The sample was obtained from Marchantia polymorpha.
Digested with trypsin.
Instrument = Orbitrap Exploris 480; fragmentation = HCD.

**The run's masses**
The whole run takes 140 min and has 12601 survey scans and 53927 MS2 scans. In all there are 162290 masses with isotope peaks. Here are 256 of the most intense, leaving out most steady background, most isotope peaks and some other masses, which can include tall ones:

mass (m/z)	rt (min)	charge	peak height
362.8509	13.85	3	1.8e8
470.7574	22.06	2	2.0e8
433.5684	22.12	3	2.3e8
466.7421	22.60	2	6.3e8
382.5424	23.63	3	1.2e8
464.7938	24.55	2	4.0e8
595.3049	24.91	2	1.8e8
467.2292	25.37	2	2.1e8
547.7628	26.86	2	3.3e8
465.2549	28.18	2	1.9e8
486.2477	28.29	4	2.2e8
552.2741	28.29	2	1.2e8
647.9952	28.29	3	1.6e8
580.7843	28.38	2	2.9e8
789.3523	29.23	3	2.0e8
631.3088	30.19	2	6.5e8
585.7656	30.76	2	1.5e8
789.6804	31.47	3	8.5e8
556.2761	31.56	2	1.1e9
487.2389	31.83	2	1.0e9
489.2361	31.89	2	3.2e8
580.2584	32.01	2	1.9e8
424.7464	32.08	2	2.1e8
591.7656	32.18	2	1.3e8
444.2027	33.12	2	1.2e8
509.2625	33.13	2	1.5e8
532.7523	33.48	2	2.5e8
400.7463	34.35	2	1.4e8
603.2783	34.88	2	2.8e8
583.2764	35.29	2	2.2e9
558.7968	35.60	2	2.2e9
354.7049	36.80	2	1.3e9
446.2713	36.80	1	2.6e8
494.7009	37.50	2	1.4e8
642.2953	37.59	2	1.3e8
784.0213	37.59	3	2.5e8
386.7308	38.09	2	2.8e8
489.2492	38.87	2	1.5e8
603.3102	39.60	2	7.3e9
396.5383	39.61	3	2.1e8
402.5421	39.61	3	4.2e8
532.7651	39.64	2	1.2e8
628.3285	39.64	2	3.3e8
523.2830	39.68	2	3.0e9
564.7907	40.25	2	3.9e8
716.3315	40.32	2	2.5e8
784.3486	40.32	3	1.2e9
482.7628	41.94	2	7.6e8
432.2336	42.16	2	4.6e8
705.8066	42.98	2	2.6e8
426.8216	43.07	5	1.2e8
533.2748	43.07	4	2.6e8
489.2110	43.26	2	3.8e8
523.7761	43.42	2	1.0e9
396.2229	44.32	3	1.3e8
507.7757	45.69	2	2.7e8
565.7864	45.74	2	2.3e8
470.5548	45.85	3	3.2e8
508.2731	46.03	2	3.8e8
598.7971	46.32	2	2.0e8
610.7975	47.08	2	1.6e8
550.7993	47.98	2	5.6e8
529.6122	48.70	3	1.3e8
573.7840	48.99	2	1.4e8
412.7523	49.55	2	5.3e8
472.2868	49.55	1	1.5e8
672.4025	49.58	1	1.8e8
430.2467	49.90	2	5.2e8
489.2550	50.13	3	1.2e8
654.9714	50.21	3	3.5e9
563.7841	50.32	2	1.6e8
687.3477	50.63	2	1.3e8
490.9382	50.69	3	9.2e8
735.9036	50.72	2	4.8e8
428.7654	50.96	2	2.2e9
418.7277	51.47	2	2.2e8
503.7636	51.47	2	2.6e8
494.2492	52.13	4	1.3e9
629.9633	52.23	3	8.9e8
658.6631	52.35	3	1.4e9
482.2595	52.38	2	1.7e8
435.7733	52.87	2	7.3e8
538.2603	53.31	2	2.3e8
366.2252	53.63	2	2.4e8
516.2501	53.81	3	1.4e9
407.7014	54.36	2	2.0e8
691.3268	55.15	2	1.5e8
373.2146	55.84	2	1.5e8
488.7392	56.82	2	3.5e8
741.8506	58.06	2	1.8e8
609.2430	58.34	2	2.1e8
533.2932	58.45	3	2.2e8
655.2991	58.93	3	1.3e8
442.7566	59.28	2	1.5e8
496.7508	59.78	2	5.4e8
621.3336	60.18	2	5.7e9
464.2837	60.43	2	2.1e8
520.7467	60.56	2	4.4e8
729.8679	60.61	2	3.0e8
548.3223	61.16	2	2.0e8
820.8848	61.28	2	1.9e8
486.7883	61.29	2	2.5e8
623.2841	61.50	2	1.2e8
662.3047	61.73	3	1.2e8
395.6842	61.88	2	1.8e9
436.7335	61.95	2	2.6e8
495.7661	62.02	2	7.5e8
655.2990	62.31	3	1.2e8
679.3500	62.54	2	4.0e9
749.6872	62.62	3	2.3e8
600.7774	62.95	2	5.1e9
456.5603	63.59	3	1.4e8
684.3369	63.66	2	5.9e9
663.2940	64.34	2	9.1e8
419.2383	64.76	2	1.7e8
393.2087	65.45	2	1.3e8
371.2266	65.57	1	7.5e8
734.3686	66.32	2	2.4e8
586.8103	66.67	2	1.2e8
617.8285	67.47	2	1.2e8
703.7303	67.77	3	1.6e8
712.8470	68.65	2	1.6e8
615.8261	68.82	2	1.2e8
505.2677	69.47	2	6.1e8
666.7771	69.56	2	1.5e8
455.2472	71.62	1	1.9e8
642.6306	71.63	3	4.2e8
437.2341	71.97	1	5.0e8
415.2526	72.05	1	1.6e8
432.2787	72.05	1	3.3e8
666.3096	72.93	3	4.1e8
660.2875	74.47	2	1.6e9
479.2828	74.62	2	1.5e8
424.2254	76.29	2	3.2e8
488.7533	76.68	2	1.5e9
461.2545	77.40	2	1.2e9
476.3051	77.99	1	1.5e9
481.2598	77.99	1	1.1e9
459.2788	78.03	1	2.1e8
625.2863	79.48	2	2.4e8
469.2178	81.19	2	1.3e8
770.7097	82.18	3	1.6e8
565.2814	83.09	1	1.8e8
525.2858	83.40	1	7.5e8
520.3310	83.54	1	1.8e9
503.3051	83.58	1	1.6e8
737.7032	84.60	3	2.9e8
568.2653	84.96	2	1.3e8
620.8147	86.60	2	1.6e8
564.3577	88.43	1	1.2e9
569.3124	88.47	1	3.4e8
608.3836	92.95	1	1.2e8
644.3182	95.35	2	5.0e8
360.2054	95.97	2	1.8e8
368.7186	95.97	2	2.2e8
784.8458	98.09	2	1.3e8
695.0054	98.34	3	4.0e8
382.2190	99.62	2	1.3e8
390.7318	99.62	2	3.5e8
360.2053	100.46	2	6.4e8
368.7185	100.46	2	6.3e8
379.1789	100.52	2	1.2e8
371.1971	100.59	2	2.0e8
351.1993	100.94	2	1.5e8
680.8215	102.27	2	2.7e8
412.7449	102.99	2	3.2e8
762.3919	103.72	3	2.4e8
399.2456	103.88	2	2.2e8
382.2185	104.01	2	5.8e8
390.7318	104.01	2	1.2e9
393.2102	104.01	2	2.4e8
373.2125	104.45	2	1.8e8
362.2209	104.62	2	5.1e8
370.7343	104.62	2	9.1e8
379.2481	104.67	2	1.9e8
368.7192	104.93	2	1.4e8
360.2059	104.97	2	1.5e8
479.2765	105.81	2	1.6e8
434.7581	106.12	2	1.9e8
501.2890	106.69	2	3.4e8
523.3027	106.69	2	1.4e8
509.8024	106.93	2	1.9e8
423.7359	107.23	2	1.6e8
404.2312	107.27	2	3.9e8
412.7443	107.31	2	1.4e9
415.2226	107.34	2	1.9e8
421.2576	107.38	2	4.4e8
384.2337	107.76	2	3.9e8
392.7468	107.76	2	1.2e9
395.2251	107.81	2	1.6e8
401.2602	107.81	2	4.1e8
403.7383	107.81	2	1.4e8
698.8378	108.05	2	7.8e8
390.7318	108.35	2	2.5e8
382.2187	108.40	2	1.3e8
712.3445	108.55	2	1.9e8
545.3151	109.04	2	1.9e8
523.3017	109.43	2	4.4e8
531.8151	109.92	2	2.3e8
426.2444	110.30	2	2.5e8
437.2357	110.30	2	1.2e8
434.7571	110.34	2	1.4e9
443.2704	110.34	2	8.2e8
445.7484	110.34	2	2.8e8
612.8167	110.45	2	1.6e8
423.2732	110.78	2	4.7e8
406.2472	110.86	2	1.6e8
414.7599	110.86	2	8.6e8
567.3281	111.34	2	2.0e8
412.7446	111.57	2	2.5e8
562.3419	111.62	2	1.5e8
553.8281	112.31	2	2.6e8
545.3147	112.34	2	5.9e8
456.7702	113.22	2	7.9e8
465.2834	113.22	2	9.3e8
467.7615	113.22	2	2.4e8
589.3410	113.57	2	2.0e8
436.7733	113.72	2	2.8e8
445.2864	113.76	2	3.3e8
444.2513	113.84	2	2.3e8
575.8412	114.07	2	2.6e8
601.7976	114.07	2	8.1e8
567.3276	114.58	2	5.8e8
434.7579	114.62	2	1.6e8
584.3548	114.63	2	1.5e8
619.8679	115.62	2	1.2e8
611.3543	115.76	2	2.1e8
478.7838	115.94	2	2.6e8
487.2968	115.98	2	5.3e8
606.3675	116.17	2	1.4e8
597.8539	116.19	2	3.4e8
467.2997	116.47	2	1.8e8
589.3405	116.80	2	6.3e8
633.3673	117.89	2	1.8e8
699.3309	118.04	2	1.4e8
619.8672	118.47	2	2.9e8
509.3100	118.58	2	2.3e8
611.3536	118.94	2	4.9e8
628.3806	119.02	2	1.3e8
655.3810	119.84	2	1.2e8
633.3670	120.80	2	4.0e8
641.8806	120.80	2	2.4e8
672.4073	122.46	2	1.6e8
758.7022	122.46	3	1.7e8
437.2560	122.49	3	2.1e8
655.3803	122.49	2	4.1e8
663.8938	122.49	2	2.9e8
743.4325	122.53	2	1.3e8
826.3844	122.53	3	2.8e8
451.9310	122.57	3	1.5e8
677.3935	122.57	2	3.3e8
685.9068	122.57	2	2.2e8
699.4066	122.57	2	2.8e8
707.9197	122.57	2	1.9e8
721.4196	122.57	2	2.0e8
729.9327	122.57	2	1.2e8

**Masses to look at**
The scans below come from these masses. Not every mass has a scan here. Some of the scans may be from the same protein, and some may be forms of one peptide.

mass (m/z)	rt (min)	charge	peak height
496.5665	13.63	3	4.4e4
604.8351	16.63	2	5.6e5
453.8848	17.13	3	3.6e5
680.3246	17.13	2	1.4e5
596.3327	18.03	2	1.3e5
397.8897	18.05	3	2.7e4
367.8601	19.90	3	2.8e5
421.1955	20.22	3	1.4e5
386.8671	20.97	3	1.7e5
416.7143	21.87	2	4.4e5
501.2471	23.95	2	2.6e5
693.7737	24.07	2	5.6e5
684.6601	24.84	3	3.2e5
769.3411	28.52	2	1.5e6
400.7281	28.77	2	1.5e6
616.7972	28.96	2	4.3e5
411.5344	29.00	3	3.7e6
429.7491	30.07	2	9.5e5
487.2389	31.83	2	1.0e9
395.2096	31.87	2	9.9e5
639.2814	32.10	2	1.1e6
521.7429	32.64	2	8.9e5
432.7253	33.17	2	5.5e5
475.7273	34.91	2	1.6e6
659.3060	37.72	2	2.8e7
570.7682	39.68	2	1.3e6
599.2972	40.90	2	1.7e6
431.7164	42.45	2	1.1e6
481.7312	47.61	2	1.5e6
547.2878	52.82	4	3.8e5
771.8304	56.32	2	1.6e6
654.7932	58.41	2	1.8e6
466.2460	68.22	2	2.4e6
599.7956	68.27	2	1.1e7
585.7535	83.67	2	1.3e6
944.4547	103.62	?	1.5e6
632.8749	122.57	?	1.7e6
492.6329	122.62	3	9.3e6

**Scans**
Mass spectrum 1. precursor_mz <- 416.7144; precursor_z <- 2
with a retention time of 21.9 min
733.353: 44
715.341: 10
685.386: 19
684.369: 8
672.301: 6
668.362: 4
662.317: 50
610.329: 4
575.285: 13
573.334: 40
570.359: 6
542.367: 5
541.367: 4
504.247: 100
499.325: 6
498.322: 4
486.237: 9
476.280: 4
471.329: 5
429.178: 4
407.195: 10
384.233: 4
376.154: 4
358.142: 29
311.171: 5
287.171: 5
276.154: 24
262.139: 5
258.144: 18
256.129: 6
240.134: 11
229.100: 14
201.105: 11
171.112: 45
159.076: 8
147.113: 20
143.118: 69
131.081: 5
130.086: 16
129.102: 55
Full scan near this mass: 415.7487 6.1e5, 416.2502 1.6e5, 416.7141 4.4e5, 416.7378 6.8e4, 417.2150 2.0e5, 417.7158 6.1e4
What each peak is: y1 +K (147.113) | y2 +E (276.154) | y3 +M (407.195) | y4 +P (504.247) | y5 +A (575.285) | y6 +S (662.317) | y7 +A (733.353) | b2 +VA (171.112) | b3 +S (258.144) | y1-H2O (129.102) | y1-NH3 (130.086) | y4-H2O (486.237) | y7-H2O (715.341) | b3-H2O (240.134) | b4-H2O (311.171) | a2 (143.118) | AS-CO internal (131.081) | AS internal (159.076) | PM-CO internal (201.105) | PM internal (229.100) | SAP internal (256.129) | PME internal (358.142) | APME internal (429.178)
Peptide call: VASAPMEK [99%]

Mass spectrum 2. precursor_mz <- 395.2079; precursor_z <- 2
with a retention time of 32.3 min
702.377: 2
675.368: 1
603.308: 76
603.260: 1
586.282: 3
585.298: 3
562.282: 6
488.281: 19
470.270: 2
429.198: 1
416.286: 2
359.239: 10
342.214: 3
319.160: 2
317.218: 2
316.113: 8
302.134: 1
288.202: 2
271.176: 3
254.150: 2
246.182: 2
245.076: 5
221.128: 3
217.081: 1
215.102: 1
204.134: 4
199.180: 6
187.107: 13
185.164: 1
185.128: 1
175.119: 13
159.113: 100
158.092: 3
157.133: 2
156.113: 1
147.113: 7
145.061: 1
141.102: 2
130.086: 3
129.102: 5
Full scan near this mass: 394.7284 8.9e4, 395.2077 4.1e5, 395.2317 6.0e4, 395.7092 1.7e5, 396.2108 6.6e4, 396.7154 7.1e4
What each peak is: y1 +K (147.113) | y2 +V (246.182) | y4 +NQ (488.281) | y5 +D (603.308) | y6 +V (702.377) | b2 +SV (187.107) | b3 +D (302.134) | y1-H2O (129.102) | y1-NH3 (130.086) | y4-H2O (470.270) | y5-H2O (585.298) | y5-NH3 (586.282) | a2 (159.113) | VD internal (215.102)
Peptide call: SVDNQVK [80%]

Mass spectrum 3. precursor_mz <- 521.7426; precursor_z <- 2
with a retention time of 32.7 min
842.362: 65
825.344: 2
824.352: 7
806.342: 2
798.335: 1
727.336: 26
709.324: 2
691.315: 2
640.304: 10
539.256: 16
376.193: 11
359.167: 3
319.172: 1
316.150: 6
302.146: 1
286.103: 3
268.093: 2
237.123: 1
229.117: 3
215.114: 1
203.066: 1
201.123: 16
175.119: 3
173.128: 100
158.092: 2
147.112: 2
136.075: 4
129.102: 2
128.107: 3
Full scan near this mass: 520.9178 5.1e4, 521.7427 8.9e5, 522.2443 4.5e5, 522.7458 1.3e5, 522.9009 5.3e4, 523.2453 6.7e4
What each peak is: y1 +R (175.119) | y3 +SG (319.172) | y4 +G (376.193) | y5 +Y (539.256) | y6 +T (640.304) | y7 +S (727.336) | y8 +D (842.362) | b2 +SI (201.123) | b3 +D (316.150) | y1-NH3 (158.092) | y2-NH3 (215.114) | y3-NH3 (302.146) | y4-NH3 (359.167) | y7-H2O (709.324) | y8-H2O (824.352) | y8-NH3 (825.344) | a2 (173.128) | DS internal (203.066) | ID internal (229.117) | Imm-Y (136.075)
Peptide call: SIDSTYGSGR [99%]

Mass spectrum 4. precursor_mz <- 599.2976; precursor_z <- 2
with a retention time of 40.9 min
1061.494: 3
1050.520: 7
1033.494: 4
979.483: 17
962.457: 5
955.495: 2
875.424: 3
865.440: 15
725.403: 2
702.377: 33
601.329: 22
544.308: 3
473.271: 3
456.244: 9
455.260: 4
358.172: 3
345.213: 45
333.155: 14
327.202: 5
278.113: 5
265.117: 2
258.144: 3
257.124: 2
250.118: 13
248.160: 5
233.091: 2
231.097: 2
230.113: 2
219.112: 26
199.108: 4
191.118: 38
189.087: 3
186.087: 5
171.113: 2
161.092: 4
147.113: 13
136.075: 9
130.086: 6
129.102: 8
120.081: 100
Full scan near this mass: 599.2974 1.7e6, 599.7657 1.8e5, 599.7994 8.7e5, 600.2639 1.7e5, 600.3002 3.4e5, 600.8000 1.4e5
What each peak is: y1 +K (147.113) | y2 +T (248.160) | y3 +P (345.213) | y4 +Q (473.271) | y5 +A (544.308) | y6 +G (601.329) | y7 +T (702.377) | y8 +Y (865.440) | y9 +N (979.483) | y10 +A (1050.520) | b2 +FA (219.112) | b3 +N (333.155) | y1-H2O (129.102) | y1-NH3 (130.086) | y3-H2O (327.202) | y4-H2O (455.260) | y4-NH3 (456.244) | y9-NH3 (962.457) | a2 (191.118) | PT-CO internal (171.113) | AN internal (186.087) | PT internal (199.108) | TGA internal (230.113) | NY-CO internal (250.118) | GAQ internal (257.124) | YT internal (265.117) | NY internal (278.113) | TGAQ internal (358.172) | Imm-F (120.081) | Imm-Y (136.075)
Peptide call: FANYTGAQPTK [99%]

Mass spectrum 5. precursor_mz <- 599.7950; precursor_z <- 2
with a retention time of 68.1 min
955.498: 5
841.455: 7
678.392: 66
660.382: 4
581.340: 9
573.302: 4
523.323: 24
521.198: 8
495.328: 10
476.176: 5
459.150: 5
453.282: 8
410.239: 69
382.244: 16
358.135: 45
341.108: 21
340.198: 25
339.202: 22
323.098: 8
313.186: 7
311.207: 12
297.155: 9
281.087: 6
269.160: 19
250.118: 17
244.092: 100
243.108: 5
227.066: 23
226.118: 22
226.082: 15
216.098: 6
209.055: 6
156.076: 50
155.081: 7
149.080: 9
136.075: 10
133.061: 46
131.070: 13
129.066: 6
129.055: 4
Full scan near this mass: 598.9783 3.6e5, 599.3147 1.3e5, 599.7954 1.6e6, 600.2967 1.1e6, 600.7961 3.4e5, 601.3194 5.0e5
What each peak is: none made
Peptide call: unknown

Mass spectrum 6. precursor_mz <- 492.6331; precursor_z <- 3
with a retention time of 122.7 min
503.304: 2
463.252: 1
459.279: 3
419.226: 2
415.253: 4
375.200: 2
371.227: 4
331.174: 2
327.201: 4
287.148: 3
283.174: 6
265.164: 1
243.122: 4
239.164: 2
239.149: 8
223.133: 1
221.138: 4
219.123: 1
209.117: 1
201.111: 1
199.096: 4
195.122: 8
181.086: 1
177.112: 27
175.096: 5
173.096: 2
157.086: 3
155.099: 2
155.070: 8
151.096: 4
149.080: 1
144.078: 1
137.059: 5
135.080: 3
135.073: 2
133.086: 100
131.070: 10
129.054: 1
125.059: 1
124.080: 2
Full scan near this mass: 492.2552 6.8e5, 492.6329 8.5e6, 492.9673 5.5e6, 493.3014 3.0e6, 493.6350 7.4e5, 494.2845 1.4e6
What each peak is: none made
Peptide call: unidentified

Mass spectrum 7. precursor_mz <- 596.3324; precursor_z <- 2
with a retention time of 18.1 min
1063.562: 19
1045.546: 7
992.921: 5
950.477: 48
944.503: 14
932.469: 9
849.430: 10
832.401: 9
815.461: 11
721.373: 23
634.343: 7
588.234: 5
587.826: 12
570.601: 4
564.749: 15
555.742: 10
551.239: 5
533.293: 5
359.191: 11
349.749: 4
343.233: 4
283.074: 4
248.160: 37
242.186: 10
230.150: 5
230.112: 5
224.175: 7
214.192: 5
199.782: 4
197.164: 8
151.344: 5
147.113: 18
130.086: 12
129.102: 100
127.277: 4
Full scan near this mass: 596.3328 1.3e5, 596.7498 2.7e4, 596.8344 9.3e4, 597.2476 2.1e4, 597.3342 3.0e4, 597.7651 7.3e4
What each peak is: y1 +K (147.113) | y2 +T (248.160) | y5 +GVE (533.293) | y6 +T (634.343) | y7 +S (721.373) | y8 +Q (849.430) | y9 +T (950.477) | y10 +L (1063.562) | b2 +KL (242.186) | b3 +T (343.233) | b8 (815.461) | b9 +E (944.503) | b10 +T (1045.546) | y1-H2O (129.102) | y1-NH3 (130.086) | y2-H2O (230.150) | y3-H2O (359.191) | y8-NH3 (832.401) | y9-H2O (932.469) | b2-H2O (224.175) | a2 (214.192) | TQ internal (230.112)
Peptide call: KLTQSTGVETK [99%]

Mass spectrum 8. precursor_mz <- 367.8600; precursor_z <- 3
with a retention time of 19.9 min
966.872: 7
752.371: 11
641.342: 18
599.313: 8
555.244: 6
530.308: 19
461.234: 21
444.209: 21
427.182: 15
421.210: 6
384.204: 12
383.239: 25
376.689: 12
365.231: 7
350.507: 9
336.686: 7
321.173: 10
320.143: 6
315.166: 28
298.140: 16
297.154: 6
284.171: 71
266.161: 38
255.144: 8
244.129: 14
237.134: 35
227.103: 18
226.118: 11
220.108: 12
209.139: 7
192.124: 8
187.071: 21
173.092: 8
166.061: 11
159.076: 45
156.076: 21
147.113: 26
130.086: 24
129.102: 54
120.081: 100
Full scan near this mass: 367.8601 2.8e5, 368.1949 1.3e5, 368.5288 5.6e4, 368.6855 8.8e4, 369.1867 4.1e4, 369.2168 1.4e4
What each peak is: y1 +K (147.113) | y2 +H (284.171) | y3 +V (383.239) | y3 2+ (192.124) | y4 +F (530.308) | b2 +KD (244.129) | b3 +A (315.166) | b4 +E (444.209) | y1-H2O (129.102) | y1-NH3 (130.086) | y2-H2O (266.161) | y3-H2O (365.231) | y5-NH3 (641.342) | y5-NH3 2+ (321.173) | y7-NH3 2+ (421.210) | b2-H2O (226.118) | b2-NH3 (227.103) | b3-H2O (297.154) | b3-NH3 (298.140) | b4-NH3 (427.182) | b5-NH3 (555.244) | DA-CO internal (159.076) | DA internal (187.071) | VH-CO internal (209.139) | VH internal (237.134) | FVH internal (384.204) | Imm-F (120.081)
Peptide call: KDAEQFVHK [99%]

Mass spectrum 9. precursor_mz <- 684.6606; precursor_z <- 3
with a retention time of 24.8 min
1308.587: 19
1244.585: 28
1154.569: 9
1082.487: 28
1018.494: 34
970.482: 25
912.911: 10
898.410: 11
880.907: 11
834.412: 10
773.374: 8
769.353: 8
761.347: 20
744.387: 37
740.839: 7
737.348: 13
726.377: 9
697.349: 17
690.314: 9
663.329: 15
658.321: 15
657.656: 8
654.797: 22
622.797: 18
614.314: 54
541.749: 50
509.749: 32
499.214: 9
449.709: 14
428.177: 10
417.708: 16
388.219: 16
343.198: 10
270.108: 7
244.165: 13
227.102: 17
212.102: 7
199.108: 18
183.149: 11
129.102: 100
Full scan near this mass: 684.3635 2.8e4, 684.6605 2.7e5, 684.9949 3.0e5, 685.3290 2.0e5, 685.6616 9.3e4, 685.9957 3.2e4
What each peak is: y2 +PK (244.165) | y4 +SG (388.219) | y6 +PE (614.314) | y7 +M(ox) (761.347) | y8 +H (898.410) | y8 2+ (449.709) | y10 +PS (1082.487) | y10 2+ (541.749) | y12 +PE (1308.587) | y12 2+ (654.797) | y13 2+ +A (690.314) | y14 2+ +T (740.839) | y15 2+ +G (769.353) | y18 2+ +DTA (912.911) | b3 +KVD (343.198) | b8 (744.387) | b10 +PE (970.482) | b12 +PS (1154.569) | y1-H2O (129.102) | y7-CH4SO (697.349) | y8-CH4SO (834.412) | y8-CH4SO 2+ (417.708) | y10-CH4SO (1018.494) | y10-CH4SO 2+ (509.749) | y12-CH4SO (1244.585) | y12-CH4SO 2+ (622.797) | y13-CH4SO 2+ (658.321) | y15-CH4SO 2+ (737.348) | y18-CH4SO 2+ (880.907) | b8-H2O (726.377) | p-CH4SO 3+ (663.329) | PE-CO internal (199.108) | PE internal (227.102)
Peptide call: KVDTAGTAPEPSHM(ox)PESGPK [99%]

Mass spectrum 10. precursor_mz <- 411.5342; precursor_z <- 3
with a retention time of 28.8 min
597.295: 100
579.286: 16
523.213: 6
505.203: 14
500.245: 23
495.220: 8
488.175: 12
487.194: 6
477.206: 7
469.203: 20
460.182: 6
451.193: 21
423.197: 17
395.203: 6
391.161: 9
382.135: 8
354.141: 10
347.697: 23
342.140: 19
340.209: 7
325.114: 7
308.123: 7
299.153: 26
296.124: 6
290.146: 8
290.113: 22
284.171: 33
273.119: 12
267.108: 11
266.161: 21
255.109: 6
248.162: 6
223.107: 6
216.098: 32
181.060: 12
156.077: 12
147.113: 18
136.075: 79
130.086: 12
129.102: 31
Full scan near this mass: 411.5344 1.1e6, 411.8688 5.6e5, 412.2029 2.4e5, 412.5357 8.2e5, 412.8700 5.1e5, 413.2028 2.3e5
What each peak is: y1 +K (147.113) | y2 +H (284.171) | y4 +SE (500.245) | y5 +P (597.295) | y5 2+ (299.153) | b2 +SQ (216.098) | b3 +G (273.119) | b5 +SY (523.213) | y1-H2O (129.102) | y1-NH3 (130.086) | y2-H2O (266.161) | y3-H2O (395.203) | y5-H2O (579.286) | y5-H2O 2+ (290.146) | b3-H2O (255.109) | b4-H2O (342.140) | b5-H2O (505.203) | a5 (495.220) | EH internal (267.108) | GSY-H2O internal (290.113) | GSY internal (308.123) | SEH internal (354.141) | PSEH internal (451.193) | Imm-Y (136.075)
Peptide call: SQGSYIPSEHK [99%]

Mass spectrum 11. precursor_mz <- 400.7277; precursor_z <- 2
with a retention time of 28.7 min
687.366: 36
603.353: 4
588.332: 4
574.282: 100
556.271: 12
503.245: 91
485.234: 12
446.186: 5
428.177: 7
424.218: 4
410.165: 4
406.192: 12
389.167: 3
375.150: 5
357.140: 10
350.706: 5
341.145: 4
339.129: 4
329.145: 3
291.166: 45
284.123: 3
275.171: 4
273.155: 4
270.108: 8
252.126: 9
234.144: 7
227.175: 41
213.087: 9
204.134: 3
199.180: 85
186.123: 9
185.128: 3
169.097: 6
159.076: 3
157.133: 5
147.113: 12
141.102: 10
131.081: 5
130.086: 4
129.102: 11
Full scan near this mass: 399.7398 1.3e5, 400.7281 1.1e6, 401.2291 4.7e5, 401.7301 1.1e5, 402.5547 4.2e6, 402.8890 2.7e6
What each peak is: y1 +K (147.113) | y2 +S (234.144) | y3 +G (291.166) | y4 +D (406.192) | y5 +P (503.245) | y5 2+ (252.126) | y6 +A (574.282) | y7 +L (687.366) | b2 +IL (227.175) | y1-H2O (129.102) | y1-NH3 (130.086) | y3-H2O (273.155) | y4-NH3 (389.167) | y5-H2O (485.234) | y6-H2O (556.271) | a2 (199.180) | AP-CO internal (141.102) | LA-CO internal (157.133) | AP internal (169.097) | LA internal (185.128) | PD internal (213.087) | PDG internal (270.108) | APD internal (284.123) | APDG internal (341.145) | PDGS internal (357.140)
Peptide call: ILAPDGSK [99%]

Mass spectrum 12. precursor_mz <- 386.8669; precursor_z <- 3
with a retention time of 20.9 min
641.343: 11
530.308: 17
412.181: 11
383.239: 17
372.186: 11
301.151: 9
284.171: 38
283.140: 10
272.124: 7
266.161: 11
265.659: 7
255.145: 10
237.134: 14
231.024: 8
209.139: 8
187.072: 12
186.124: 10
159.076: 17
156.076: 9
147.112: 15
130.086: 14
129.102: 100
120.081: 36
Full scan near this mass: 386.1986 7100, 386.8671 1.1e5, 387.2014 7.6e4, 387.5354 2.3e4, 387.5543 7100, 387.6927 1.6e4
Against scan 8, this peptide measures about 57.02 Da heavier. Shared peaks include that scan's y1, y2, y3 and y4. Moved by the same mass: that scan's b2 to 301.151 (b3 here), b3 to 372.186 (b4 here).
What each peak is: y1 +K (147.112) | y2 +H (284.171) | y3 +V (383.239) | y4 +F (530.308) | y4 2+ (265.659) | b2 +GK (186.124) | b3 +D (301.151) | b4 +A (372.186) | y1-H2O (129.102) | y1-NH3 (130.086) | y2-H2O (266.161) | y5-NH3 (641.343) | b3-H2O (283.140) | DA-CO internal (159.076) | DA internal (187.072) | VH-CO internal (209.139) | VH internal (237.134) | Imm-F (120.081)
Peptide call: GKDAEQFVHK [99%]

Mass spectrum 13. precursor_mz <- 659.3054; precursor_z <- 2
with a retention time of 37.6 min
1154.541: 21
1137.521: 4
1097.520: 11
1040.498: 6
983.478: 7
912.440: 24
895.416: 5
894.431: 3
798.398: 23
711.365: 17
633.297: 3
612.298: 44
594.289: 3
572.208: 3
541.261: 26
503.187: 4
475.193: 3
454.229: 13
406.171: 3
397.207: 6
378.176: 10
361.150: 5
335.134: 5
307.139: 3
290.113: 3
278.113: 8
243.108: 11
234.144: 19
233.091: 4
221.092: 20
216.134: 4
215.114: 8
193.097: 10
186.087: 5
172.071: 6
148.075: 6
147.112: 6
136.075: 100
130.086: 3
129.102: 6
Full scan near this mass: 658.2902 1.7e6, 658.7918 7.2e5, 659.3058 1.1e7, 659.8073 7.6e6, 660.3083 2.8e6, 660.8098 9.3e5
What each peak is: y1 +K (147.112) | y2 +S (234.144) | y3 +Y (397.207) | y4 +G (454.229) | y5 +S (541.261) | y6 +A (612.298) | y7 +V (711.365) | y8 +S (798.398) | y9 +N (912.440) | y10 +A (983.478) | y11 +G (1040.498) | y12 +G (1097.520) | y13 +G (1154.541) | b2 +YG (221.092) | b3 +G (278.113) | b4 +G (335.134) | b5 +A (406.171) | y1-H2O (129.102) | y1-NH3 (130.086) | y2-H2O (216.134) | y6-H2O (594.289) | y9-H2O (894.431) | y9-NH3 (895.416) | y13-NH3 (1137.521) | b6-NH3 (503.187) | a2 (193.097) | a4 (307.139) | a5 (378.176) | GGG internal (172.071) | AN internal (186.087) | GAN internal (243.108) | Imm-Y (136.075)
Peptide call: YGGGANSVASGYSK [99%]

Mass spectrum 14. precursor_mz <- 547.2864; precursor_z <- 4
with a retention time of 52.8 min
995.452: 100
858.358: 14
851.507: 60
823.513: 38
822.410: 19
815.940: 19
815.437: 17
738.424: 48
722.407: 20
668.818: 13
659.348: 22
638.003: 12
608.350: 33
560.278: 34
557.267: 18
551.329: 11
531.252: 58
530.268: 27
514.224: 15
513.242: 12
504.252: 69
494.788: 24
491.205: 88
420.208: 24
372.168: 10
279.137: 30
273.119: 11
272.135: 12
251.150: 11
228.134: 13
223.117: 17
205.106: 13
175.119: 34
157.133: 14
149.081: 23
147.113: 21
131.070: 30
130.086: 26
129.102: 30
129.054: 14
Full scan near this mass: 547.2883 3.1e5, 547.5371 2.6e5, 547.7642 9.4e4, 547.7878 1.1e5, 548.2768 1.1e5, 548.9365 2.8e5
What each peak is: y1 +K (147.113) | y4 +GSE (420.208) | y5 +H (557.267) | y5 2+ (279.137) | y7 2+ +AD (372.168) | y8 +D (858.358) | b7 (738.424) | b8 +I (851.507) | b9 2+ +H (494.788) | b10 2+ +L (551.329) | b11 2+ +N (608.350) | b13 2+ +LD (722.407) | b15 2+ +AD (815.437) | y1-H2O (129.102) | y1-NH3 (130.086) | a2 (157.133) | a8 (823.513) | b15 2+ 13C (815.940)
Peptide call: AIRPVSNIHLNLDADHGSEK [99%]

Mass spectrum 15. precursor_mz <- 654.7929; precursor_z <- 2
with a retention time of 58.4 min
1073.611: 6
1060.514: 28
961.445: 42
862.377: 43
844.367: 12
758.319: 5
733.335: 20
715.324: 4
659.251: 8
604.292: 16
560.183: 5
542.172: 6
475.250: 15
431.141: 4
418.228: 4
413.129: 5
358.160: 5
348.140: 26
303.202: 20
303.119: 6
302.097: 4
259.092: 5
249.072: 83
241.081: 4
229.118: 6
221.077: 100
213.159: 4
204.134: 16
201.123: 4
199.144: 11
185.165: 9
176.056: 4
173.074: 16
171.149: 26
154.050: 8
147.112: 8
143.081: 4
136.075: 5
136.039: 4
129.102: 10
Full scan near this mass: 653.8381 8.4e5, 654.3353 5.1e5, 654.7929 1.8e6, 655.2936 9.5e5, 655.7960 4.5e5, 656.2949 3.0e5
What each peak is: y1 +K (147.112) | y2 +G (204.134) | y3 +V (303.202) | y4 +D (418.228) | y5 +G (475.250) | y6 +E (604.292) | y7 +E (733.335) | y8 +E (862.377) | y9 +V (961.445) | y10 +V (1060.514) | b2 +C(mmts)V (249.072) | b3 +V (348.140) | y1-H2O (129.102) | y7-H2O (715.324) | y8-H2O (844.367) | a2 (221.077) | VV-CO internal (171.149) | VV internal (199.144) | VE-CO internal (201.123) | VE internal (229.118) | EE-H2O internal (241.081) | EE internal (259.092) | EGD internal (302.097) | VEE internal (358.160) | EEGD internal (431.141)
Peptide call: C(mmts)VVVEEEGDVGK [99%]

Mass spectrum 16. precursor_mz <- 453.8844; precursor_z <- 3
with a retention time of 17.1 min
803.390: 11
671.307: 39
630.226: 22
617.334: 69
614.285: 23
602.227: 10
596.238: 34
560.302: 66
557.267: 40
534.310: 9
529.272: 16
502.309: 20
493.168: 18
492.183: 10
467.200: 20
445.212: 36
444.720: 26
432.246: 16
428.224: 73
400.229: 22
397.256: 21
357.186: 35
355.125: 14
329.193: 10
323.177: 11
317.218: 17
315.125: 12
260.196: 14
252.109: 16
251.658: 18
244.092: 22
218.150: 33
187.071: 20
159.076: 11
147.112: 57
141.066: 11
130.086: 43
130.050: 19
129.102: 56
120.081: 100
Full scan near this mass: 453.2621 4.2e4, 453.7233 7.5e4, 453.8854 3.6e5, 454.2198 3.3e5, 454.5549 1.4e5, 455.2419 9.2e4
What each peak is: y1 +K (147.112) | y2 +A (218.150) | y3 +V (317.218) | y4 +D (432.246) | y6 +GA (560.302) | y9 +GGE (803.390) | b3 +RAE (357.186) | b4 +A (428.224) | b5 +E (557.267) | b6 +G (614.285) | b7 +G (671.307) | y1-H2O (129.102) | y1-NH3 (130.086) | a3 (329.193) | a4 (400.229) | a5 (529.272) | EG-CO internal (159.076) | EG internal (187.071) | EGG internal (244.092)
Peptide call: RAEAEGGEGADVAK [90%]

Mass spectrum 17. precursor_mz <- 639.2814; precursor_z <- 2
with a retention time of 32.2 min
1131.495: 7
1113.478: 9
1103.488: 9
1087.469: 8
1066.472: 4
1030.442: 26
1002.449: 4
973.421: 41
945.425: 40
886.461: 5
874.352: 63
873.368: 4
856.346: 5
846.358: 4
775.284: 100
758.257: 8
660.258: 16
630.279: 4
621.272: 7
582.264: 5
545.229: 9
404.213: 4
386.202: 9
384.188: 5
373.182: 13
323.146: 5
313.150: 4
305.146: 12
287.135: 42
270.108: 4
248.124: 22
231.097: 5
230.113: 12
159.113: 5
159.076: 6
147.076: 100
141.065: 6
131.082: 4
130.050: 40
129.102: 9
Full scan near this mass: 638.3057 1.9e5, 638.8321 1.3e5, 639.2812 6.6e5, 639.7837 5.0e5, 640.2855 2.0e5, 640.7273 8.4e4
What each peak is: y1 +Q (147.076) | y2 +T (248.124) | y3 +G (305.146) | y4 +V (404.213) | b3 +RTD (373.182) | b5 +GD (545.229) | b6 +D (660.258) | b7 +D (775.284) | b8 +V (874.352) | b9 +V (973.421) | b10 +G (1030.442) | b11 +T (1131.495) | y1-NH3 (130.050) | y2-H2O (230.113) | y2-NH3 (231.097) | y3-H2O (287.135) | y4-H2O (386.202) | b7-NH3 (758.257) | b8-H2O (856.346) | b11-H2O (1113.478) | a8 (846.358) | a9 (945.425) | a10 (1002.449) | a11 (1103.488) | p-H2O 2+ (630.279) | GT-CO internal (131.082) | GT-H2O internal (141.065) | GT internal (159.076)
Peptide call: RTDGDDDVVGTQ [99%]

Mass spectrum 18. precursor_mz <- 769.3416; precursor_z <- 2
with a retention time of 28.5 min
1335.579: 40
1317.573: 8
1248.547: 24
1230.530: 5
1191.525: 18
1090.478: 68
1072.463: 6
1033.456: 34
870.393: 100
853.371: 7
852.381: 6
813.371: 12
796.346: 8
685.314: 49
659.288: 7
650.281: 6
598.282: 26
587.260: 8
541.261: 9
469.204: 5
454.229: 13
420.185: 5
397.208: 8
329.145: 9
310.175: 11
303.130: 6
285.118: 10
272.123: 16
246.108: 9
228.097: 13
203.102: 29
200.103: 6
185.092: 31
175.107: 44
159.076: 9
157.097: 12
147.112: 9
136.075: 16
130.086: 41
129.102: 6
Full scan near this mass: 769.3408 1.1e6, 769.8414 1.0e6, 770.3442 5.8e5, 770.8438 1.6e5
What each peak is: y1 +K (147.112) | y2 +Y (310.175) | y3 +S (397.208) | y4 +G (454.229) | y5 +S (541.261) | y6 +G (598.282) | y7 +S (685.314) | y8 +Q (813.371) | y9 +G (870.393) | y10 +Y (1033.456) | y11 +G (1090.478) | y12 +T (1191.525) | y13 +G (1248.547) | y14 +S (1335.579) | b2 +TT (203.102) | b9 (853.371) | y1-H2O (129.102) | y1-NH3 (130.086) | y8-NH3 (796.346) | y9-H2O (852.381) | y11-H2O (1072.463) | y12-H2O 2+ (587.260) | y13-H2O (1230.530) | y14-H2O (1317.573) | y14-H2O 2+ (659.288) | b2-H2O (185.092) | b3-H2O (272.123) | b4-H2O (329.145) | b7-H2O (650.281) | a2 (175.107) | GT internal (159.076) | TSG-H2O internal (228.097) | TSG internal (246.108) | SGTG internal (303.130) | Imm-Y (136.075)
Peptide call: TTSGTGYGQSGSGSYK [99%]

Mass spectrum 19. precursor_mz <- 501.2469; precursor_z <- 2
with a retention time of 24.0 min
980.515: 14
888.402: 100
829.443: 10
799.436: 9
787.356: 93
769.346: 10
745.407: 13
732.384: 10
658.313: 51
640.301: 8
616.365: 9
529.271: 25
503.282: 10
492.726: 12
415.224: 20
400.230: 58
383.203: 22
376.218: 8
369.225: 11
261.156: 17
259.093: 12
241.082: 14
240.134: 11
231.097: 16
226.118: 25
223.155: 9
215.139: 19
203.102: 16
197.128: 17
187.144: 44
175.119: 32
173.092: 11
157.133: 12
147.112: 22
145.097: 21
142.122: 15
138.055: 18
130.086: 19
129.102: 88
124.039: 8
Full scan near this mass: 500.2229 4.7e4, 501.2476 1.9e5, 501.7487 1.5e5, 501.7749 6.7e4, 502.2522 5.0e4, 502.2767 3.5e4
What each peak is: y1 +R (175.119) | y3 +PQ (400.230) | y4 +E (529.271) | y5 +E (658.313) | y6 +E (787.356) | y7 +T (888.402) | b2 +IT (215.139) | y3-NH3 (383.203) | y5-H2O (640.301) | y6-H2O (769.346) | b2-H2O (197.128) | a2 (187.144) | TE-CO internal (203.102) | PQ internal (226.118) | TE internal (231.097) | EE-H2O internal (241.082) | EE internal (259.093)
Peptide call: ITEEEPQR [99%]

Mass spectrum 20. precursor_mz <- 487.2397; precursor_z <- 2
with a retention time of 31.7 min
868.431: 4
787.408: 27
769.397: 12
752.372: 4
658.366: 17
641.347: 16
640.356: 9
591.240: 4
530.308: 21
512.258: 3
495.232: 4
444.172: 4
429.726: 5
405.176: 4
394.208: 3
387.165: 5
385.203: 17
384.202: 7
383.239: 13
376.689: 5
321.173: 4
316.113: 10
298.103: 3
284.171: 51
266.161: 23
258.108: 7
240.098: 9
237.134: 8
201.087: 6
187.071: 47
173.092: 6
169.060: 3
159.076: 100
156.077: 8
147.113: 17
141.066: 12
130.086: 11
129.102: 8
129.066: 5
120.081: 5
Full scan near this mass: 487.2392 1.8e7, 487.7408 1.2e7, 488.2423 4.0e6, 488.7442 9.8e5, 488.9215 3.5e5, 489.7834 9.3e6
Compared with scan 8, this peptide measures about 128.09 Da lighter. Shared peaks include that scan's y1, y2, y3 and y4. Shifted by that mass: scan 8's b3 to 187.071 (b2 here), b4 to 316.113 (b3 here).
What each peak is: y1 +K (147.113) | y2 +H (284.171) | y3 +V (383.239) | y4 +F (530.308) | y5 +Q (658.366) | y6 +E (787.408) | y6 2+ (394.208) | y7 2+ +A (429.726) | b2 +DA (187.071) | b3 +E (316.113) | b4 +Q (444.172) | b5 +F (591.240) | y1-H2O (129.102) | y1-NH3 (130.086) | y2-H2O (266.161) | y5-NH3 2+ (321.173) | y6-H2O (769.397) | y6-H2O 2+ (385.203) | b2-H2O (169.060) | b3-H2O (298.103) | a2 (159.076) | AE-CO internal (173.092) | AE internal (201.087) | VH internal (237.134) | EQ-H2O internal (240.098) | EQ internal (258.108) | FVH internal (384.202) | EQF-H2O internal (387.165) | EQF internal (405.176) | QFVH internal (512.258) | Imm-F (120.081)
Peptide call: DAEQFVHK [99%]

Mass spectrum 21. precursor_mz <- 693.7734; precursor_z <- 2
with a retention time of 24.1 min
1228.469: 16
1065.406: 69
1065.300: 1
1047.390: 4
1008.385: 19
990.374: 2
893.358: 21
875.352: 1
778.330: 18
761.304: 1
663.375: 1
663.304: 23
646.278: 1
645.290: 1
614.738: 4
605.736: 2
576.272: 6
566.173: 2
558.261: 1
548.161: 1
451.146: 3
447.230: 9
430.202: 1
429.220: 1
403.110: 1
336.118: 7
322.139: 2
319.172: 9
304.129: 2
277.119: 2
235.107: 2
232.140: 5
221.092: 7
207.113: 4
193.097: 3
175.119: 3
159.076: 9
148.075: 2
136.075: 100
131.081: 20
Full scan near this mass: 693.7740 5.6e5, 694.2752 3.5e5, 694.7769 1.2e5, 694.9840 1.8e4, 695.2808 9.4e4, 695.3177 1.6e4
What each peak is: y1 +R (175.119) | y2 +G (232.140) | y3 +S (319.172) | y4 +Q (447.230) | y5 +E (576.272) | y6 +S (663.304) | y7 +D (778.330) | y8 +D (893.358) | y9 +D (1008.385) | y10 +G (1065.406) | y11 +Y (1228.469) | y11 2+ (614.738) | b2 +SA (159.076) | b3 +Y (322.139) | y4-H2O (429.220) | y4-NH3 (430.202) | y5-H2O (558.261) | y6-H2O (645.290) | y6-NH3 (646.278) | y7-NH3 (761.304) | y8-H2O (875.352) | y9-H2O (990.374) | y10-H2O (1047.390) | y11-H2O 2+ (605.736) | b3-H2O (304.129) | a2 (131.081) | YG-CO internal (193.097) | AY-CO internal (207.113) | YG internal (221.092) | AY internal (235.107) | YGD internal (336.118) | GDDD internal (403.110) | YGDD internal (451.146) | Imm-Y (136.075)
Peptide call: SAYGDDDSEQSGR [99%]

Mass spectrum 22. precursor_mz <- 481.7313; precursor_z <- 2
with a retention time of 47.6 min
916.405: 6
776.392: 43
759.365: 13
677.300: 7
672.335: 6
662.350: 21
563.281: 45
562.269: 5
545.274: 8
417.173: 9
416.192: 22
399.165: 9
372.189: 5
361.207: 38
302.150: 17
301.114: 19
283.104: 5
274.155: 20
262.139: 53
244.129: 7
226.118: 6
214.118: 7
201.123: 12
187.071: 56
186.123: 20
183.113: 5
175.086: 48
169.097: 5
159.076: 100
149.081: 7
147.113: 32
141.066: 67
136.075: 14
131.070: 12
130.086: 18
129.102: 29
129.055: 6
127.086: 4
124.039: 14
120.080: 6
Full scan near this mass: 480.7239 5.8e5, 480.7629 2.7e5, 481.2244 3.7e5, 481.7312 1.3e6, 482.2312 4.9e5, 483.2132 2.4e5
What each peak is: none made
Peptide call: no confident match

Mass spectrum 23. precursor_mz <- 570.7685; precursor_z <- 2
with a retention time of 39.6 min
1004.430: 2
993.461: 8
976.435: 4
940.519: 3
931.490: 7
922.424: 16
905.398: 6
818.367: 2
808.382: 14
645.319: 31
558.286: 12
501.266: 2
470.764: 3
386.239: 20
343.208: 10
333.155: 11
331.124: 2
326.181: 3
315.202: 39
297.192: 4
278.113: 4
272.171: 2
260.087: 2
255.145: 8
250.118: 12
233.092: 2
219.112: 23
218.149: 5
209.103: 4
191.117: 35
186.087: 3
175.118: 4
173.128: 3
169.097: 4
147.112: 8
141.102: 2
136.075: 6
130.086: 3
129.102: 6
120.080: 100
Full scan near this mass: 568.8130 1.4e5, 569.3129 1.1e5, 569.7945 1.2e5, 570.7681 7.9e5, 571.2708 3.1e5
What each peak is: y1 +K (147.112) | y2 +A (218.149) | y3 +P (315.202) | y4 +A (386.239) | y5 +D (501.266) | y6 +G (558.286) | y7 +S (645.319) | y8 +Y (808.382) | y9 +N (922.424) | y10 +A (993.461) | b2 +FA (219.112) | b3 +N (333.155) | y1-H2O (129.102) | y1-NH3 (130.086) | y3-H2O (297.192) | y9-NH3 (905.398) | a2 (191.117) | AP-CO internal (141.102) | AP internal (169.097) | AN internal (186.087) | NY-CO internal (250.118) | SGD internal (260.087) | NY internal (278.113) | SGDA internal (331.124) | Imm-F (120.080) | Imm-Y (136.075)
Peptide call: FANYSGDAPAK [99%]

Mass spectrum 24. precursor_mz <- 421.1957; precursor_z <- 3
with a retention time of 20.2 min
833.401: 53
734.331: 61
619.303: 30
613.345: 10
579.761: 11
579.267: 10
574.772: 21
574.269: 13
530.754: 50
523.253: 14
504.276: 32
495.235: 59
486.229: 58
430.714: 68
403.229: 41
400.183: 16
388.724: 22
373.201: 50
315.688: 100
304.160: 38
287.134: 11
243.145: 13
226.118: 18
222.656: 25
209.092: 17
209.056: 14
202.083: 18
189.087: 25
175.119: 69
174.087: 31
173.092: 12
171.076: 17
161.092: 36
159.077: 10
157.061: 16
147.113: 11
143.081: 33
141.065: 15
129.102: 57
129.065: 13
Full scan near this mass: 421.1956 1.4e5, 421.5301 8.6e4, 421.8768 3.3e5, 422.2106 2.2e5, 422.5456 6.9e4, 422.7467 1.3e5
What each peak is: y1 +R (175.119) | y3 2+ +IR (222.656) | y5 2+ +GE (315.688) | y6 2+ +D (373.201) | y7 2+ +D (430.714) | y8 2+ +E (495.235) | y9 2+ +A (530.754) | y10 2+ +S (574.269) | b2 +NS (202.083) | y5-NH3 (613.345) | y8-H2O 2+ (486.229) | a2 (174.087) | SA-H2O internal (141.065) | SA internal (159.077)
Peptide call: NSAEDDGEIRR [99%]
Further peaks fit a co-eluting peptide: STNKVDDTVER (3+, m/z 421.88): b2 (189.087) | y2 (304.160) | y3 (403.229) | y4 (504.276) | y5 (619.303) | y6 (734.331) | y7 (833.401)

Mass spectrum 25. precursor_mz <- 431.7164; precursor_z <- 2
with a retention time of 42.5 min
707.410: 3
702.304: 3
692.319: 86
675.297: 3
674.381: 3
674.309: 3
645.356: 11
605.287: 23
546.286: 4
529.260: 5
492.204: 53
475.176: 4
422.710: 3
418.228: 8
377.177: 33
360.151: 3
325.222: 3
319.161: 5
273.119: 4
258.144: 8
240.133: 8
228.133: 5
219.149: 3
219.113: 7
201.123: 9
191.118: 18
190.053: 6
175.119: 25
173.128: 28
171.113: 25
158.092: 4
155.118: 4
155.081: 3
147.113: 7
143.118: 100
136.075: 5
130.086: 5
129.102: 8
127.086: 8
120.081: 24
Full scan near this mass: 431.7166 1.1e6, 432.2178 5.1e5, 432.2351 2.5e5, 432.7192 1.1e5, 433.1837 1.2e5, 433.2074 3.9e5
What each peak is: y1 +R (175.119) | y3 +SD (377.177) | y4 +D (492.204) | y5 +L (605.287) | y6 +S (692.319) | b2 +GL (171.113) | b3 +S (258.144) | y1-NH3 (158.092) | y2-NH3 (273.119) | y3-NH3 (360.151) | y4-NH3 (475.176) | y6-H2O (674.309) | y6-NH3 (675.297) | b3-H2O (240.133) | a2 (143.118) | p-H2O 2+ (422.710) | LS-CO internal (173.128) | LS internal (201.123)
Peptide call: GLSLDSDR [99%]

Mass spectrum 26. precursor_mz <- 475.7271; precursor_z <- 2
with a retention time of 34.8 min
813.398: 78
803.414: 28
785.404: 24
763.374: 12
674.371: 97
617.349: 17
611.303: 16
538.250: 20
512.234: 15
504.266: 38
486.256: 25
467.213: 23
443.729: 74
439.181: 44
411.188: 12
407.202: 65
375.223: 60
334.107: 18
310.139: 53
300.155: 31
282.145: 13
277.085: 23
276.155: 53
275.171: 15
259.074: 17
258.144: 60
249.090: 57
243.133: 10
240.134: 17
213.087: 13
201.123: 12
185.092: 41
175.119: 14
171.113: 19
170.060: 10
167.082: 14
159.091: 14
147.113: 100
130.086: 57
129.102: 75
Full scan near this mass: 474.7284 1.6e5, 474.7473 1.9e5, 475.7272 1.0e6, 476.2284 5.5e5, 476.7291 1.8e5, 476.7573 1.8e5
What each peak is: y1 +K (147.113) | y2 +E (276.155) | y3 +V (375.223) | y4 +E (504.266) | y5 +L (617.349) | y6 +G (674.371) | y7 +E (803.414) | b2 +M(ox)E (277.085) | b3 +G (334.107) | y1-H2O (129.102) | y1-NH3 (130.086) | y2-H2O (258.144) | y4-H2O (486.256) | y7-H2O (785.404) | b2-CH4SO (213.087) | b2-H2O (259.074) | b5-CH4SO (512.234) | b6-CH4SO (611.303) | a2 (249.090) | p-CH4SO 2+ (443.729) | p-NH3 2+ (467.213) | GL internal (171.113) | LE internal (243.133) | EGL-H2O internal (282.145) | EGL internal (300.155)
Peptide call: M(ox)EGLEVEK [99%]

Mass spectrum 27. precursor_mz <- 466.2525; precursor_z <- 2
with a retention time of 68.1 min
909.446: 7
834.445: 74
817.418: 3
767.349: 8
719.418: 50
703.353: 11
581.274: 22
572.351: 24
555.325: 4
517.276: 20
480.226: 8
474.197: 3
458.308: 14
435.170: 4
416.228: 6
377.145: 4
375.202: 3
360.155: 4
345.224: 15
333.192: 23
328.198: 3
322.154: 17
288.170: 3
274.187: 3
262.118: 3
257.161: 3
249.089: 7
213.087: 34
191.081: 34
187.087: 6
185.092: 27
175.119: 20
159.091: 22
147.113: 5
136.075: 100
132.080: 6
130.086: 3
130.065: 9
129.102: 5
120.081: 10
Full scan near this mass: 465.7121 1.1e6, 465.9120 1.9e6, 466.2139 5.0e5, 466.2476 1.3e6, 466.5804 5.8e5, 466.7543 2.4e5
What each peak is: y1 +R (175.119) | y2 +V (274.187) | y3 +A (345.224) | y4 +L (458.308) | y5 +N (572.351) | y6 +F (719.418) | y7 +D (834.445) | b2 +PD (213.087) | b3 +F (360.155) | b4 +N (474.197) | y2-NH3 (257.161) | y3-NH3 (328.198) | y5-NH3 (555.325) | y7-NH3 (817.418) | a2 (185.092) | FN internal (262.118) | FNL internal (375.202) | DFN internal (377.145) | Imm-F (120.081)
Peptide call: PDFNLAVR [99%]

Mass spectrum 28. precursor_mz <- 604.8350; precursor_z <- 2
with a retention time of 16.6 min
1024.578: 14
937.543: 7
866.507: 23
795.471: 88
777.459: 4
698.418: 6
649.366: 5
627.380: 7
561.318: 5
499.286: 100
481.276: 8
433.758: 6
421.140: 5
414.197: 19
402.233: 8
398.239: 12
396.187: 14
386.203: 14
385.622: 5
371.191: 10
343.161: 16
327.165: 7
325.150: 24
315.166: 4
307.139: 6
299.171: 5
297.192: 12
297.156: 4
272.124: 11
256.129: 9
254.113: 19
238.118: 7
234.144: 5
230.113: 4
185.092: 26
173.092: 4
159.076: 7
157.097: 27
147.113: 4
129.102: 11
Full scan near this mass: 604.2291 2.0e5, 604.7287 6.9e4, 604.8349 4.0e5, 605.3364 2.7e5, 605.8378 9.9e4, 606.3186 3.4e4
What each peak is: y1 +K (147.113) | y2 +S (234.144) | y4 +PA (402.233) | y5 +P (499.286) | y6 +K (627.380) | y7 +A (698.418) | y8 +P (795.471) | y8 2+ (398.239) | y9 +A (866.507) | y9 2+ (433.758) | y10 +A (937.543) | y11 +S (1024.578) | y12 2+ +P (561.318) | b2 +SP (185.092) | b3 +S (272.124) | b4 +A (343.161) | b5 +A (414.197) | y1-H2O (129.102) | y5-H2O (481.276) | y8-H2O (777.459) | b3-H2O (254.113) | b4-H2O (325.150) | b5-H2O (396.187) | a2 (157.097) | a4 (315.166) | a5 (386.203) | SA internal (159.076) | SAA internal (230.113) | PSA-H2O internal (238.118) | PSA internal (256.129) | PAK internal (297.192) | PSAA internal (327.165)
Peptide call: SPSAAPAKPPASK [99%]

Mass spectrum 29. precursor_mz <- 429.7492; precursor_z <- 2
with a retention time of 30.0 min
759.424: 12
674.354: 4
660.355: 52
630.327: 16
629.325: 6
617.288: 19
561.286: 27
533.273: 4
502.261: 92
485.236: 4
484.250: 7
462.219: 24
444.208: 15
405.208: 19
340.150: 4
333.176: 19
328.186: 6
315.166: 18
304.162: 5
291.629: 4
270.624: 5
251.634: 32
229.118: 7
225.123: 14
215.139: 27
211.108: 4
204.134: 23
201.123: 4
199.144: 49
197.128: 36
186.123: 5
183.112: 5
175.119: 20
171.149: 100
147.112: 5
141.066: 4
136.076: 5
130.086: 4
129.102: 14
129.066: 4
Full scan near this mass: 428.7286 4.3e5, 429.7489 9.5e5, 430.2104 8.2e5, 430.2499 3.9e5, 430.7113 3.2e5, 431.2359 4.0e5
What each peak is: y1 +K (147.112) | y2 +G (204.134) | y3 +E (333.176) | y4 +E (462.219) | y5 +V (561.286) | y6 +V (660.355) | y7 +V (759.424) | b2 +VV (199.144) | y1-H2O (129.102) | y1-NH3 (130.086) | y2-H2O (186.123) | y3-H2O (315.166) | y4-H2O (444.208) | a2 (171.149) | VE-CO internal (201.123) | VE-H2O internal (211.108) | VE internal (229.118) | VVE internal (328.186)
Peptide call: VVVVEEGK [99%]

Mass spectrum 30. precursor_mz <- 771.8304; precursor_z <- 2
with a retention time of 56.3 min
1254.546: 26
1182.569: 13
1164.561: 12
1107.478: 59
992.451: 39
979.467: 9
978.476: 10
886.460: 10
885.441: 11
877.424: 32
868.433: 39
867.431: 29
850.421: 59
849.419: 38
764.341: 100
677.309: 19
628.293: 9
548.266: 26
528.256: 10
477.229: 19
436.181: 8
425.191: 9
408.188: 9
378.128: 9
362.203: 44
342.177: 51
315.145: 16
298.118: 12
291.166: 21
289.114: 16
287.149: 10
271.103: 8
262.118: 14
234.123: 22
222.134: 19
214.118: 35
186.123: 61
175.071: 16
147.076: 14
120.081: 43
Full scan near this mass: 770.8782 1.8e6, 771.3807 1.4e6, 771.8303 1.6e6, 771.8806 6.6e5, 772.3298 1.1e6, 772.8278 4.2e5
What each peak is: y3 +GSK (291.166) | y4 +A (362.203) | y5 +D (477.229) | y6 +A (548.266) | y7 +E (677.309) | y8 +S (764.341) | y9 +I (877.424) | y10 +D (992.451) | y11 +D (1107.478) | y12 +F (1254.546) | b2 +SS (175.071) | b3 +N (289.114) | b4 +F (436.181) | b3-H2O (271.103) | a2 (147.076) | a4 (408.188) | NF-CO internal (234.123) | NF internal (262.118) | FDD internal (378.128) | Imm-F (120.081)
Peptide call: SSNFDDISEADAGSK [99%]

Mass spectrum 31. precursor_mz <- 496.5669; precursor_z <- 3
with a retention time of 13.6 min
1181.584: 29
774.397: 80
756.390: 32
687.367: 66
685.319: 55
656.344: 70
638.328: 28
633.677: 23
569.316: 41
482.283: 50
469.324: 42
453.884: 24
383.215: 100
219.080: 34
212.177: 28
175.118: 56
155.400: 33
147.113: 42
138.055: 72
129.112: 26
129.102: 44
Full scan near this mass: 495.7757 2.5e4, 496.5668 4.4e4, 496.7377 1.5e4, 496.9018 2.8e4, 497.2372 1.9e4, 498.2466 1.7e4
What each peak is: y1 +R (175.118) | y3 +AH (383.215) | y4 +V (482.283) | y5 +S (569.316) | y6 +S (656.344) | b7 (685.319) | y6-H2O (638.328) | Imm-R (129.112)
Peptide call: KGESPEGM(ox)SSVAHR [90%]

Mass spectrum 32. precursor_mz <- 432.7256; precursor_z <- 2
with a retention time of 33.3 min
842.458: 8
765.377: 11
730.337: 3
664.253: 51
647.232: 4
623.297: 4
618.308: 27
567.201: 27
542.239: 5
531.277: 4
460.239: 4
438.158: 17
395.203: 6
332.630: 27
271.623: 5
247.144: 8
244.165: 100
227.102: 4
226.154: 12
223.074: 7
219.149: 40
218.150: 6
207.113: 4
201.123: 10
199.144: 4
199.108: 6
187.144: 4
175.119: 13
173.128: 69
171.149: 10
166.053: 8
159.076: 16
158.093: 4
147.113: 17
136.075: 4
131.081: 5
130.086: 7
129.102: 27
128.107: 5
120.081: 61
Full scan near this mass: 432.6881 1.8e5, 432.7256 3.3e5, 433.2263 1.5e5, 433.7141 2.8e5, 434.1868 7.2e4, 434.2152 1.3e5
What each peak is: y1 +K (147.113) | y2 +P (244.165) | y4 +TD (460.239) | y5 +A (531.277) | y6 +S (618.308) | y7 +F (765.377) | b2 +VF (247.144) | y1-H2O (129.102) | y1-NH3 (130.086) | y2-H2O (226.154) | a2 (219.149) | SA-CO internal (131.081) | SA internal (159.076) | Imm-F (120.081)
Peptide call: VFSATDPK [99%]

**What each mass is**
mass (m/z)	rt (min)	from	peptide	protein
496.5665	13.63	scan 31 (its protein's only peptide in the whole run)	KGESPEGM(ox)SSVAHR	Ras-related protein Rab-21 (A0A176WRA3) (rests on one peptide)
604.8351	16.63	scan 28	SPSAAPAKPPASK	Dihydrolipoamide acetyltransferase component of pyruvate dehydrogenase complex (A0A176VKM5)
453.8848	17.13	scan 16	RAEAEGGEGADVAK	Uncharacterized protein (A0A176VZT6)
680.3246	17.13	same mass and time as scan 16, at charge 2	RAEAEGGEGADVAK	Uncharacterized protein (A0A176VZT6)
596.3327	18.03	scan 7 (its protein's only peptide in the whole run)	KLTQSTGVETK	PWWP domain-containing protein (A0A176VZ24) (rests on one peptide)
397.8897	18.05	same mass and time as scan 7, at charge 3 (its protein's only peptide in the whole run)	KLTQSTGVETK	PWWP domain-containing protein (A0A176VZ24) (rests on one peptide)
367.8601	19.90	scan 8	KDAEQFVHK	Uncharacterized protein (A0A176VS93)
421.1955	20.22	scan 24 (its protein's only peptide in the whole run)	NSAEDDGEIRR	Wax synthase domain-containing protein (A0A176WA61) (rests on one peptide)
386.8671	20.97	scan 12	GKDAEQFVHK	Uncharacterized protein (A0A176VS93)
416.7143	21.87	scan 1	VASAPMEK	asparagine--tRNA ligase (A0A176VRX9)
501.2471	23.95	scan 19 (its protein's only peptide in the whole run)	ITEEEPQR	RING-type domain-containing protein (A0A176VDY2) (rests on one peptide)
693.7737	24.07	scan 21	SAYGDDDSEQSGR	Uncharacterized protein (A0A176VPV7)
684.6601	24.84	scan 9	KVDTAGTAPEPSHM(ox)PESGPK	Dihydrolipoamide acetyltransferase component of pyruvate dehydrogenase complex (A0A176VKM5)
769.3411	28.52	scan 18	TTSGTGYGQSGSGSYK	Uncharacterized protein (A0A176VPV7)
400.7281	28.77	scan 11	ILAPDGSK	Dihydrolipoamide acetyltransferase component of pyruvate dehydrogenase complex (A0A176VKM5)
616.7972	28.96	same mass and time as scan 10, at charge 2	SQGSYIPSEHK	Ribosomal protein L13 (A0A176WFI2)
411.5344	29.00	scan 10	SQGSYIPSEHK	Ribosomal protein L13 (A0A176WFI2)
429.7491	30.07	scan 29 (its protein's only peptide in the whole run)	VVVVEEGK	K Homology domain-containing protein (A0A2R6WCG2) (rests on one peptide)
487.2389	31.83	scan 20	DAEQFVHK	Uncharacterized protein (A0A176VS93)
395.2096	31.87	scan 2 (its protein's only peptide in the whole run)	SVDNQVK (uncertain)	RING-type E3 ubiquitin transferase (A0A2R6XJB6), if the peptide is right (rests on one peptide)
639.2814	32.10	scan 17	RTDGDDDVVGTQ	Uncharacterized protein (A0A176VPV7)
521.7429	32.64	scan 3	SIDSTYGSGR	Uncharacterized protein (A0A176VPV7)
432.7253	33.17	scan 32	VFSATDPK	Uncharacterized protein (A0A176VS93)
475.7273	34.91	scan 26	M(ox)EGLEVEK	asparagine--tRNA ligase (A0A176VRX9)
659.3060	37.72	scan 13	YGGGANSVASGYSK	Uncharacterized protein (A0A176VS93)
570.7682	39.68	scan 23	FANYSGDAPAK	Dihydrolipoamide acetyltransferase component of pyruvate dehydrogenase complex (A0A176VKM5)
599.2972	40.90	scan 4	FANYTGAQPTK	Dihydrolipoamide acetyltransferase component of pyruvate dehydrogenase complex (A0A176VKM5)
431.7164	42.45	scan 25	GLSLDSDR	Uncharacterized protein (A0A176VPV7)
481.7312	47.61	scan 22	no label	-
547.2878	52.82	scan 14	AIRPVSNIHLNLDADHGSEK	Uncharacterized protein (A0A176WQB0)
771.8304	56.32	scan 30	SSNFDDISEADAGSK	Uncharacterized protein (A0AAF6APG7)
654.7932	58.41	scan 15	C(mmts)VVVEEEGDVGK	Dihydrolipoamide acetyltransferase component of pyruvate dehydrogenase complex (A0A176VKM5)
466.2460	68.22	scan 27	PDFNLAVR	Uncharacterized protein (A0A176WQB0)
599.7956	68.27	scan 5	no label	-
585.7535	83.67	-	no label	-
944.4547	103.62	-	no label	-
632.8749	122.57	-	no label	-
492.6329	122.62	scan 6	no label	-

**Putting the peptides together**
- Scans 1 and 26: 2 peptides of asparagine--tRNA ligase (AXG93_285s1040, A0A176VRX9). These scans cover residues 13-28 of its 561 residues.
- Scans 3, 17, 18, 21 and 25: 5 peptides of Uncharacterized protein (AXG93_1998s1250, A0A176VPV7). These scans cover residues 145-160, 175-184, 186-197, 394-406 and 428-435 of its 563 residues.
- Scans 4, 9, 11, 15, 23 and 28: 6 peptides of Dihydrolipoamide acetyltransferase component of pyruvate dehydrogenase complex (AXG93_3256s1060, A0A176VKM5). These scans cover residues 641-648, 669-679, 782-804, 815-834 and 883-895 of its 1185 residues.
- Scans 8, 12, 13, 20 and 32: 5 peptides of Uncharacterized protein (AXG93_3109s1020, A0A176VS93). These scans cover residues 7-16, 224-237 and 255-262 of its 474 residues.
- Scans 14 and 27: 2 peptides of Uncharacterized protein (AXG93_3472s1210, A0A176WQB0). These scans cover residues 53-60 and 147-166 of its 331 residues.